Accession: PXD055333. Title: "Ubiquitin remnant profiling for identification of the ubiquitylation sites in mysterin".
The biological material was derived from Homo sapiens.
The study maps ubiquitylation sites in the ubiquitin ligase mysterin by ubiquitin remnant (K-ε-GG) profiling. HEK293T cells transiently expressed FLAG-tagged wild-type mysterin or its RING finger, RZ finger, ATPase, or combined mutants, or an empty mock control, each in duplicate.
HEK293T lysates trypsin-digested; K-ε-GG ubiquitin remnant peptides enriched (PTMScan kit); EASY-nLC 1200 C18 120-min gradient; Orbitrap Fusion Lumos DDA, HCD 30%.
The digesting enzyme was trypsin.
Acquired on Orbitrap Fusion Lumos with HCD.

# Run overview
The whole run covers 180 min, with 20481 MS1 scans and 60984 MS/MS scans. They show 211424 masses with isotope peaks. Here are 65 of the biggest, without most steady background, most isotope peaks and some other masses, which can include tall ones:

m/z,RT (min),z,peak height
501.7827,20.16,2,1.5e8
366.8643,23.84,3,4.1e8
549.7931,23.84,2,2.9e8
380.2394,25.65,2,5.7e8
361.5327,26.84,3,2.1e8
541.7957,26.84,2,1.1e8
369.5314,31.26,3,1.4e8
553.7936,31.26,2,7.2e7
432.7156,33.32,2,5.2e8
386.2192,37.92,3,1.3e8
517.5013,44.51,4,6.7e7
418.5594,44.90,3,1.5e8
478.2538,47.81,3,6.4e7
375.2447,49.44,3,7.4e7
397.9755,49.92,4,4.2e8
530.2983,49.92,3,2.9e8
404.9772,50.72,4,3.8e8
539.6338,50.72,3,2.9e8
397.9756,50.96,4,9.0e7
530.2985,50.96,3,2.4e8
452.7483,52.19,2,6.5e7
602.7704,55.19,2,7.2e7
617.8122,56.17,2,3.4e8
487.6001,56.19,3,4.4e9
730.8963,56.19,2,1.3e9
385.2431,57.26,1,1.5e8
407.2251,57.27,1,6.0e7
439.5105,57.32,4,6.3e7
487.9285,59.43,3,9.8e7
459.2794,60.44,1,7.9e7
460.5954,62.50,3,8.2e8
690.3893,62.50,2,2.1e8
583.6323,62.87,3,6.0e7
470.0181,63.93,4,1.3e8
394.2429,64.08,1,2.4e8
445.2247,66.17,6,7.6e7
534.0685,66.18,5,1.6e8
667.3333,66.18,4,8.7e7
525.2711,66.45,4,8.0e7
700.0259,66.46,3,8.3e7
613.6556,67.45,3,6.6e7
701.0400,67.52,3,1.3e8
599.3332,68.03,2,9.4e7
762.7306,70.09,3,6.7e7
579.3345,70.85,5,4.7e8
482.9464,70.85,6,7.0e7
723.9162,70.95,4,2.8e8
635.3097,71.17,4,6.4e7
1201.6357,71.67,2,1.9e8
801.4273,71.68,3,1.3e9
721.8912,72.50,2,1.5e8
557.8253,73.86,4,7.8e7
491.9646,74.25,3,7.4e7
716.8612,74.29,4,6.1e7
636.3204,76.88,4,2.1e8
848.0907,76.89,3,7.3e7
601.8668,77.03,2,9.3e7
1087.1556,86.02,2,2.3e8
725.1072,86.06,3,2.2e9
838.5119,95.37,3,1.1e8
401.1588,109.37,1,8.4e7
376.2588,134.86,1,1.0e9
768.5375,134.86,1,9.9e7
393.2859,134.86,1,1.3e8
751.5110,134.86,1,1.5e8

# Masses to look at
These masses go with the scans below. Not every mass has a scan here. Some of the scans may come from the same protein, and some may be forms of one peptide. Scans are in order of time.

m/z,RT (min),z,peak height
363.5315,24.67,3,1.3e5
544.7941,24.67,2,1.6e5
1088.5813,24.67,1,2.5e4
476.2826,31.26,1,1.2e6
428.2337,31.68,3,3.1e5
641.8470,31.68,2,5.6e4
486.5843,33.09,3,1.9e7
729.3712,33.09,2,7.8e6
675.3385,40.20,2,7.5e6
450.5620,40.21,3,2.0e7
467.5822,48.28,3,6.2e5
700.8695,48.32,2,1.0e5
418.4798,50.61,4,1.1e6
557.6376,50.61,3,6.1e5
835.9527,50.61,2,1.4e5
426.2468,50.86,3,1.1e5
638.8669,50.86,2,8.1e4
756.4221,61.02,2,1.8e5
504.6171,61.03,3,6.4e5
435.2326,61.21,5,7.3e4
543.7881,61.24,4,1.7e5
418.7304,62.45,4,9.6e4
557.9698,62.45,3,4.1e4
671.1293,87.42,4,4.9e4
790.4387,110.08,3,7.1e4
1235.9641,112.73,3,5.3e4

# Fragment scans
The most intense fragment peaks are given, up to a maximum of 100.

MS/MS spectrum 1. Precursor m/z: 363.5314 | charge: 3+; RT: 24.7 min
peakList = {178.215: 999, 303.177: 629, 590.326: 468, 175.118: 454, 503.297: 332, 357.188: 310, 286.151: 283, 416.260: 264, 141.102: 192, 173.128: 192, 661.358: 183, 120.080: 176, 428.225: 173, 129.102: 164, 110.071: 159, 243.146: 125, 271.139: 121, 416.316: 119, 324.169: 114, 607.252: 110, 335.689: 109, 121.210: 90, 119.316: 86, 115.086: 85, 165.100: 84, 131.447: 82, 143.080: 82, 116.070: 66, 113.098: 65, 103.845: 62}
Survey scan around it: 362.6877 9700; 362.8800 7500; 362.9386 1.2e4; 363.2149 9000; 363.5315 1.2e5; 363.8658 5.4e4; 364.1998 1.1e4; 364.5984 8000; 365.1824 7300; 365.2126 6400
Peak annotations: internal-AA-28 at 115.086, internal-AA at 143.080, y(1) at 175.118, y(4)-18^2+ at 243.146, y(2)-17 at 286.151, y(2) at 303.177, b(2) at 357.188, y(3) at 416.260, b(3) at 428.225, y(4) at 503.297, y(5) at 590.326, y(6) at 661.358
Rank 1: NK[+114.0429]AASSIQR (99%)

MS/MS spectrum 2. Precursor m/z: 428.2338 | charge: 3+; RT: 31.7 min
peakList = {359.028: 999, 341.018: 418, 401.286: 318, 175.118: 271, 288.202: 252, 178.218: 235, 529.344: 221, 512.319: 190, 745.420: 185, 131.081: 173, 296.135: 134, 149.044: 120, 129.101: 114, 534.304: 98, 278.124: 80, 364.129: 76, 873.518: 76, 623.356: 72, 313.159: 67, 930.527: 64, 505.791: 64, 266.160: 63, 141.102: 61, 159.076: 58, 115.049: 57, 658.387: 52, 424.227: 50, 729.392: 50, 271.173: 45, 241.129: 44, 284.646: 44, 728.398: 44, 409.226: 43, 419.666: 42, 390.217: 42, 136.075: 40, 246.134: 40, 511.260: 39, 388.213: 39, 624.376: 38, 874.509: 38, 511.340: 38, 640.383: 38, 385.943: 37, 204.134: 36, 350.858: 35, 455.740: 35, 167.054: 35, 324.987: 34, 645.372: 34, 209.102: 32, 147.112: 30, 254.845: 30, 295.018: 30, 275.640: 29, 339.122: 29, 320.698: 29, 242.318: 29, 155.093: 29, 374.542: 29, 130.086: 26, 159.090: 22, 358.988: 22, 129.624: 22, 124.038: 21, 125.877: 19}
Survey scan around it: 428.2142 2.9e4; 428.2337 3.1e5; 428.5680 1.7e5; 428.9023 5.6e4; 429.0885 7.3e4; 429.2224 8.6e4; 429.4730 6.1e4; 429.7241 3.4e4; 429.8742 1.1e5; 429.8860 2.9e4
Peak annotations: a(2) at 131.081, b(2) at 159.076, y(1) at 175.118, y(2)-17 at 271.173, b(3)-18 at 278.124, y(2) at 288.202, b(3) at 296.135, b(5)^2+ at 313.159, y(3) at 401.286, y(4)-17 at 512.319, y(4) at 529.344, y(5)-18 at 640.383, y(5) at 658.387, y(6)-17 at 728.398, y(6) at 745.420
Rank 1: SAHK[+114.0429]SEQLLR (99%)

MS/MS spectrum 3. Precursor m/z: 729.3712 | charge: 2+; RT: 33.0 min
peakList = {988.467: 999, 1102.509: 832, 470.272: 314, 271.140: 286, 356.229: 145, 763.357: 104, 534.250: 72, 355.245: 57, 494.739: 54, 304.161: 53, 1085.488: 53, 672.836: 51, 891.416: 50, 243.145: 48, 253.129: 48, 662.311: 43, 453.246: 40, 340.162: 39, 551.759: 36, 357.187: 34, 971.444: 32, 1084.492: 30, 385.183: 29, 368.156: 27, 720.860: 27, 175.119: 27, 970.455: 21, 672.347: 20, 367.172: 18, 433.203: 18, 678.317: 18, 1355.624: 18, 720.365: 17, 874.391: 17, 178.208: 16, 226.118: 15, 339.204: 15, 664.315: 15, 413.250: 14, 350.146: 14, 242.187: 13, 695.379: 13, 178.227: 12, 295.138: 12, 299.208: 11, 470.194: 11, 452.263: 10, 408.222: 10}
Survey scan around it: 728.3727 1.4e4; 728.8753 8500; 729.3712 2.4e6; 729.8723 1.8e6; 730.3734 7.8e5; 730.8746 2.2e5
Peak annotations: y(1) at 175.119, internal-PQ at 226.118, y(2) at 304.161, b(2)-17 at 339.204, internal-NPQ at 340.162, b(2) at 356.229, internal-K[+114.0429]N at 357.187, y(3) at 433.203, b(3)-18 at 452.263, b(3)-17 at 453.246, b(3) at 470.272, y(8)^2+ at 494.739, y(4) at 534.250, y(9)^2+ at 551.759, y(5) at 662.311, y(10)-17^2+ at 664.315, b(5) at 695.379, precursor-18^2+ at 720.365, precursor-17^2+ at 720.860, y(6) at 763.357, y(7)-17 at 874.391, y(7) at 891.416, y(8)-18 at 970.455, y(8)-17 at 971.444, y(8) at 988.467, y(9)-18 at 1084.492, y(9)-17 at 1085.488, y(9) at 1102.509
Rank 1: LK[+114.0429]NPQTQTEER (99%)

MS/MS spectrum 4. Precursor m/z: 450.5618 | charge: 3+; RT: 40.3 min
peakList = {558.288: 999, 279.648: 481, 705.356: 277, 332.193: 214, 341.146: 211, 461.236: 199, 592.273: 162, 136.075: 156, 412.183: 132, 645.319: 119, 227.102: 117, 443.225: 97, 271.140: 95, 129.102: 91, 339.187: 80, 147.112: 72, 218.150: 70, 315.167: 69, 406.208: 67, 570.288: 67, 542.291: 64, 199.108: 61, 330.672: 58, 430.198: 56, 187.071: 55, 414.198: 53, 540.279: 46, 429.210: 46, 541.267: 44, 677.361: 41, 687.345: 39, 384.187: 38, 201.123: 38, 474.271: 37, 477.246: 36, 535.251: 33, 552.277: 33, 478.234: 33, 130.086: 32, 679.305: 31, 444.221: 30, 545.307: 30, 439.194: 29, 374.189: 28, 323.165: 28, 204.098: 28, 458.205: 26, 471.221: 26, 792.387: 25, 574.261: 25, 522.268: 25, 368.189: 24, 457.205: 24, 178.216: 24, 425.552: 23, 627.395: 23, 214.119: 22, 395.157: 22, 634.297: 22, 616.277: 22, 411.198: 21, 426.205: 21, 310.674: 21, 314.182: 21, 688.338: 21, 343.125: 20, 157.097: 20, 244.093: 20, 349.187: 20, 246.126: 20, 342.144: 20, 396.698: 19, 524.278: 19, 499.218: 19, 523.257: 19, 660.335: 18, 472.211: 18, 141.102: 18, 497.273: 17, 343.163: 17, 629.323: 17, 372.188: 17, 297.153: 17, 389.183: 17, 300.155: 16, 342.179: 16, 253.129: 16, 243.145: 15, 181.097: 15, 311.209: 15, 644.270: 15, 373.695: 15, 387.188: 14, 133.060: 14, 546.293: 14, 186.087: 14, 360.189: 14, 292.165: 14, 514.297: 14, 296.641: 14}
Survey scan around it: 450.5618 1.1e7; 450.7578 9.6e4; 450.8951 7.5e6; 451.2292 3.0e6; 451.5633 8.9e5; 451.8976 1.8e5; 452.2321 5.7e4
Peak annotations: y(1)-18 at 129.102, y(1)-17 at 130.086, Y immonium at 136.075, y(1) at 147.112, internal-NA at 186.087, internal-AD at 187.071, internal-PE-28 at 199.108, y(2)-17 at 201.123, y(2) at 218.150, internal-PE at 227.102, internal-EN at 244.093, y(5)^2+ at 279.648, b(4)^2+ at 296.641, internal-ADL at 300.155, y(3)-18 at 314.182, y(3)-17 at 315.167, y(6)^2+ at 323.165, y(3) at 332.193, internal-PEN at 341.146, internal-ADLS at 387.188, b(2)-17 at 389.183, b(6)^2+ at 396.698, b(2) at 406.208, internal-PENA at 412.183, internal-K[+114.0429]AD at 429.210, y(4)-18 at 443.225, y(4) at 461.236, b(3) at 477.246, y(5)-18 at 540.279, y(5)-17 at 541.267, internal-K[+114.0429]ADL at 542.291, y(5) at 558.288, b(4)-18 at 574.261, b(4) at 592.273, y(6) at 645.319, a(5) at 677.361, b(5)-18 at 687.345, b(5) at 705.356, b(6) at 792.387
Rank 1: YK[+114.0429]ADLSPENAK (99%)

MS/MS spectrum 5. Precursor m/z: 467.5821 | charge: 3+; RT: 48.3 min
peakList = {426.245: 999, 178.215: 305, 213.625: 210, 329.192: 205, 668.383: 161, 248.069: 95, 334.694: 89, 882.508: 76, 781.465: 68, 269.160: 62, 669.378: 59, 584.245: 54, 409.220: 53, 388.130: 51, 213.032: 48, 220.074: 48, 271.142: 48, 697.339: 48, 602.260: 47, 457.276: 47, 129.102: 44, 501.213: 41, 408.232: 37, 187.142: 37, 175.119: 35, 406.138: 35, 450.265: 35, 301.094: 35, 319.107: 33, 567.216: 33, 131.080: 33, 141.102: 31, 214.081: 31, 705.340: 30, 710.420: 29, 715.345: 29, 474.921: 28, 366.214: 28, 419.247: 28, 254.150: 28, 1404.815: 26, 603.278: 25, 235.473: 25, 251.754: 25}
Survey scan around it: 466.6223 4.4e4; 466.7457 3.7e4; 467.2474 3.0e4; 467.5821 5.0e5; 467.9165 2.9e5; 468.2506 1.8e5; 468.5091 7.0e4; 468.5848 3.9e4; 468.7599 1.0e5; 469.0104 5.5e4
Peak annotations: y(1) at 175.119, y(4)^2+ at 213.625, a(2) at 220.074, b(2) at 248.069, internal-C[+57.0215]GT-18 at 301.094, internal-C[+57.0215]GT at 319.107, y(3) at 329.192, y(5)^2+ at 334.694, b(4)-18 at 388.130, b(4) at 406.138, y(4)-18 at 408.232, y(4)-17 at 409.220, y(4) at 426.245, internal-TLK[+114.0429] at 457.276, b(5)-18 at 501.213, b(6)-18 at 602.260, y(5) at 668.383, b(7)-18 at 715.345, y(6) at 781.465, y(7) at 882.508
Rank 1: SC[+57.0215]GTLTLK[+114.0429]PPGR (99%)

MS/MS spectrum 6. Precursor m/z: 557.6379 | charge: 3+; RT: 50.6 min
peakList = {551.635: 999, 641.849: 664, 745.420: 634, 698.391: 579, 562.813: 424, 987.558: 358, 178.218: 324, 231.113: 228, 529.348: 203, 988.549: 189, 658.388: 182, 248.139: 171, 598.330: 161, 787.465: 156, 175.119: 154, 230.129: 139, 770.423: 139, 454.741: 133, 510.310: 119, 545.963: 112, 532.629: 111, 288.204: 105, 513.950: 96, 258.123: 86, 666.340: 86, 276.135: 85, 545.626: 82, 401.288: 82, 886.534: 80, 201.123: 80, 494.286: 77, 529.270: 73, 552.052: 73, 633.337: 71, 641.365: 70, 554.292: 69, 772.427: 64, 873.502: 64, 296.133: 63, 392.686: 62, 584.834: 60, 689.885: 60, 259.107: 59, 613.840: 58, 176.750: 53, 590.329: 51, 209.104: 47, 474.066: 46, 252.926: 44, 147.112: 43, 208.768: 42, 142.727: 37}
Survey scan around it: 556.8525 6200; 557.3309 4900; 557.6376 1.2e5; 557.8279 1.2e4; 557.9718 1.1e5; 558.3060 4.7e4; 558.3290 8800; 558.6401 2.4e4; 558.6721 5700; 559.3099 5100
Compared with scan 2, the neutral mass is about 388.21 Da heavier. The peaks in common include scan 2's y(1), y(2), y(3), y(4), y(5) and y(6).
Peak annotations: y(1) at 175.119, internal-LS at 201.123, internal-AH at 209.104, a(2) at 248.139, b(2)-18 at 258.123, b(2)-17 at 259.107, b(2) at 276.135, y(2) at 288.204, internal-SAH at 296.133, y(3) at 401.288, b(7)-18^2+ at 454.741, y(7)^2+ at 494.286, y(4) at 529.348, precursor-18^3+ at 551.635, y(8)^2+ at 562.813, y(9)^2+ at 598.330, y(10)-17^2+ at 633.337, y(5)-17 at 641.365, y(10)^2+ at 641.849, y(5) at 658.388, b(6)-18 at 666.340, y(11)^2+ at 698.391, y(6) at 745.420, y(7) at 987.558
Rank 1: QFLSAHK[+114.0429]SEQLLR (99%)

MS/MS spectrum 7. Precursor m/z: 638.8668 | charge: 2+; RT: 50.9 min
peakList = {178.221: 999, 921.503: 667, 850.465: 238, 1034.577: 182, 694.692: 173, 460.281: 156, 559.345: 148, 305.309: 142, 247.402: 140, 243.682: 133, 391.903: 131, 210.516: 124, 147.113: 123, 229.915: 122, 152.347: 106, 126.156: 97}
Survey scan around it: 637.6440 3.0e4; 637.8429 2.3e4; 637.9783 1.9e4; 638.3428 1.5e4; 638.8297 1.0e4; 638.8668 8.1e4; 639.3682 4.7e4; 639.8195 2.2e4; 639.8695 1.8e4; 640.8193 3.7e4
Peak annotations: y(1) at 147.113, y(4) at 460.281, y(5) at 559.345, y(7) at 850.465, y(8) at 921.503
Rank 1: K[+114.0429]LAYQVLAEK (99%)

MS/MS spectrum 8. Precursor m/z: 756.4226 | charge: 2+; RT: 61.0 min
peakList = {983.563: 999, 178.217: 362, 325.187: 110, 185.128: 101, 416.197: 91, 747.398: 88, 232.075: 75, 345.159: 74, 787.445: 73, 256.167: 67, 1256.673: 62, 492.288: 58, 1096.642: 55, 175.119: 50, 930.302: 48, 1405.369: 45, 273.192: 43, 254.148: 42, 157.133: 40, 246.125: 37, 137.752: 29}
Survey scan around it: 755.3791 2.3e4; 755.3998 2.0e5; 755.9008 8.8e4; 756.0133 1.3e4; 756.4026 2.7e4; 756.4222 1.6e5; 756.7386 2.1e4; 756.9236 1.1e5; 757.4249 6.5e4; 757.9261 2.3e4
Peak annotations: a(2) at 157.133, y(1) at 175.119, b(2) at 185.128, internal-AC[+57.0215] at 232.075, b(3) at 256.167, internal-PVQ at 325.187, internal-LAC[+57.0215] at 345.159, b(4) at 416.197, y(7)^2+ at 492.288, y(5) at 787.445, y(7) at 983.563, y(8) at 1096.642, y(9) at 1256.673
Rank 1: ALAC[+57.0215]IPVQELK[+114.0429]R (99%)

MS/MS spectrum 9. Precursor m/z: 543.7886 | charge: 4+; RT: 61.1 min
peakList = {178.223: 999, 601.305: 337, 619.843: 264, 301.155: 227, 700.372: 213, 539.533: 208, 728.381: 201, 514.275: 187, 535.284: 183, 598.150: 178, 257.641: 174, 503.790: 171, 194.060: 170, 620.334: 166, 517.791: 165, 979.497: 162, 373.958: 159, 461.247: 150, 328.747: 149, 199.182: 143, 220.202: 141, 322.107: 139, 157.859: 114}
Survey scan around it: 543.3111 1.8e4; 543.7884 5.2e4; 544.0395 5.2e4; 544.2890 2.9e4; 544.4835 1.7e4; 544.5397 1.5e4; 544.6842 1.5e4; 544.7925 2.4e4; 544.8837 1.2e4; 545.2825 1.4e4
Peak annotations: y(4)^2+ at 257.641, y(5)^2+ at 301.155, b(8)^2+ at 461.247, y(4) at 514.275, b(9)^2+ at 517.791, precursor-17^4+ at 539.533, y(5) at 601.305, b(11)^2+ at 619.843, y(6) at 700.372, b(13)-17^2+ at 728.381
Rank 1: RLLQEHSGIFGFSVSHTTR (90%)

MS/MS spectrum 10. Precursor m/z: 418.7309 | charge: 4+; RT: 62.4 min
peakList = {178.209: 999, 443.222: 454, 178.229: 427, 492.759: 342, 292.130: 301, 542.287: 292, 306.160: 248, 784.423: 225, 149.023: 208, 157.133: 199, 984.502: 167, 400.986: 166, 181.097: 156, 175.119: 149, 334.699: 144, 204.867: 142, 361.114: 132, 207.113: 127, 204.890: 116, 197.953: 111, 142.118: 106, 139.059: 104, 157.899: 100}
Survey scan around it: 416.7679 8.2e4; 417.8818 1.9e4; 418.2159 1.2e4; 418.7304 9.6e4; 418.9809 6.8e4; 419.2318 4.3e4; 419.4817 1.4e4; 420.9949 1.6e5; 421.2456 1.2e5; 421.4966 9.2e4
Peak annotations: a(2) at 157.133, y(1) at 175.119, y(2) at 306.160, y(3) at 443.222, y(7)^2+ at 492.759, y(4) at 542.287, y(5) at 784.423, y(7) at 984.502
Rank 1: LAYQVLAEK[+114.0429]VHMR (99%)

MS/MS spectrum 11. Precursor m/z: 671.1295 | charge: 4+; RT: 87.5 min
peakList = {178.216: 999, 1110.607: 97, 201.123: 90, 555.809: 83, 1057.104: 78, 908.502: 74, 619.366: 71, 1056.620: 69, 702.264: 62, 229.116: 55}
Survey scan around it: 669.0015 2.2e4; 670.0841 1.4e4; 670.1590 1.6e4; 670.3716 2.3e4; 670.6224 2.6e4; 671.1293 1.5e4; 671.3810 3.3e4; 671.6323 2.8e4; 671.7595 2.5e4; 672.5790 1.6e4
Peak annotations: a(2) at 201.123, b(2) at 229.116, y(10)^2+ at 555.809, y(18)^2+ at 1056.620, y(10) at 1110.607
Rank 1: EVMPLLLAYLK[+114.0429]SVPLGHTHHLAK (60%); something unlisted (40%)

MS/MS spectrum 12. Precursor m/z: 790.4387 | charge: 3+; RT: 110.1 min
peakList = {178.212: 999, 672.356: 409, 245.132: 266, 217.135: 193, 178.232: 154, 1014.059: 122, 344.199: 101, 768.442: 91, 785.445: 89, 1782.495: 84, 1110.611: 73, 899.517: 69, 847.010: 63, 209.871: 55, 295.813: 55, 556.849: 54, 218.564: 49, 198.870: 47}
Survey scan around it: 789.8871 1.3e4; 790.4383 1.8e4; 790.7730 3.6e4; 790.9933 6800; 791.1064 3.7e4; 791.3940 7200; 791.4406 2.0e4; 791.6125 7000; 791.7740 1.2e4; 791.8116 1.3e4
Peak annotations: a(2) at 217.135, b(2) at 245.132, b(3) at 344.199, y(6) at 672.356, internal-PK[+114.0429]LIMA at 768.442, y(7) at 785.445, y(10)-17 at 1110.611
Rank 1: MLVPK[+114.0429]LIMAMQTLIPIDEAK (60%); something unlisted (40%)

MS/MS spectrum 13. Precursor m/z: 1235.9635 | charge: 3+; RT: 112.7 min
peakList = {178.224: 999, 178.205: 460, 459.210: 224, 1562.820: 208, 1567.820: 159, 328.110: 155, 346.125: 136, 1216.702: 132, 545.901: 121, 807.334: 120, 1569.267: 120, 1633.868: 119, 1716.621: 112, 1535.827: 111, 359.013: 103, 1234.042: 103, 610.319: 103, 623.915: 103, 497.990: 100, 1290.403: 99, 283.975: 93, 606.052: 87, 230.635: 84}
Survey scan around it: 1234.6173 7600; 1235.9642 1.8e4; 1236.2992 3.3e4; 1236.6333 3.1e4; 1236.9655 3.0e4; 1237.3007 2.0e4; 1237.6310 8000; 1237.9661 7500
Peak annotations: b(3)-18 at 328.110, b(3) at 346.125, b(4) at 459.210, y(10) at 1216.702, y(13) at 1562.820, y(27)^2+ at 1567.820, y(14) at 1633.868
Rank 1: ESEILPEM[+15.9949]ASQFPEEILLASC[+57.0215]VSVWK[+114.0429]TAAVLK (45%); ESEILPEM[+15.9949]ASQFPEEILLASC[+57.0215]VSVWKTAAVLK[+114.0429] (15%); something unlisted (40%)
The fragments leave the site open.

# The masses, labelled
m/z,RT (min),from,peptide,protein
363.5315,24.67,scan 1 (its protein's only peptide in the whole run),NK[+114.0429]AASSIQR,ALG10 (or a close relative) (rests on one peptide)
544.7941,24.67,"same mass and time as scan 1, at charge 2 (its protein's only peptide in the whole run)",NK[+114.0429]AASSIQR,ALG10 (or a close relative) (rests on one peptide)
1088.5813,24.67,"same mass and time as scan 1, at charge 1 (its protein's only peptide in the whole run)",NK[+114.0429]AASSIQR,ALG10 (or a close relative) (rests on one peptide)
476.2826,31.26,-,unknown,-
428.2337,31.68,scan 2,SAHK[+114.0429]SEQLLR,RNF213
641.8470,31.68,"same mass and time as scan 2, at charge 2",SAHK[+114.0429]SEQLLR,RNF213
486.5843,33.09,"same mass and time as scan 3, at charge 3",LK[+114.0429]NPQTQTEER,RNF213
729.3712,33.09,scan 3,LK[+114.0429]NPQTQTEER,RNF213
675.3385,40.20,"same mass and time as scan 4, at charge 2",YK[+114.0429]ADLSPENAK,RNF213
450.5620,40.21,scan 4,YK[+114.0429]ADLSPENAK,RNF213
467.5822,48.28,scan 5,SC[+57.0215]GTLTLK[+114.0429]PPGR,IPO4
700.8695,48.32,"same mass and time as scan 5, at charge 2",SC[+57.0215]GTLTLK[+114.0429]PPGR,IPO4
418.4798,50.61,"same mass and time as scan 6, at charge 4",QFLSAHK[+114.0429]SEQLLR,RNF213
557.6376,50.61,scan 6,QFLSAHK[+114.0429]SEQLLR,RNF213
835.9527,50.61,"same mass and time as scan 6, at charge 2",QFLSAHK[+114.0429]SEQLLR,RNF213
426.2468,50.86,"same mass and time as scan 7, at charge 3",K[+114.0429]LAYQVLAEK,NCAPG
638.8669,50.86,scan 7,K[+114.0429]LAYQVLAEK,NCAPG
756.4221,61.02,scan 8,ALAC[+57.0215]IPVQELK[+114.0429]R,NGLY1
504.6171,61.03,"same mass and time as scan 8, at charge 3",ALAC[+57.0215]IPVQELK[+114.0429]R,NGLY1
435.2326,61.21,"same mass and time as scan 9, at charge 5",RLLQEHSGIFGFSVSHTTR,GUK1
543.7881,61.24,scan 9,RLLQEHSGIFGFSVSHTTR,GUK1
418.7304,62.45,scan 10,LAYQVLAEK[+114.0429]VHMR,NCAPG
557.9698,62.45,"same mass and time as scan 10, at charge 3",LAYQVLAEK[+114.0429]VHMR,NCAPG
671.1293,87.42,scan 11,EVMPLLLAYLK[+114.0429]SVPLGHTHHLAK (uncertain),"IPO4, if the peptide is right"
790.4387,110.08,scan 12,MLVPK[+114.0429]LIMAMQTLIPIDEAK (uncertain),"IPO4, if the peptide is right"
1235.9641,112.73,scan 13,ESEILPEM[+15.9949]ASQFPEEILLASC[+57.0215]VSVWK[+114.0429]TAAVLK (only a guess),"RNF213, if the peptide is right"

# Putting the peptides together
- Scans 2, 3, 4 and 6: 4 peptides of E3 ubiquitin-protein ligase RNF213 (RNF213, Q63HN8). These scans cover residues 5080-5092, 5105-5115 and 5141-5151 of its 5207 residues. Scan 13 may belong here too.
- Scans 7 and 10: 2 peptides of Condensin complex subunit 3 (NCAPG, Q9BPX3). These scans cover residues 226-239 of its 1015 residues.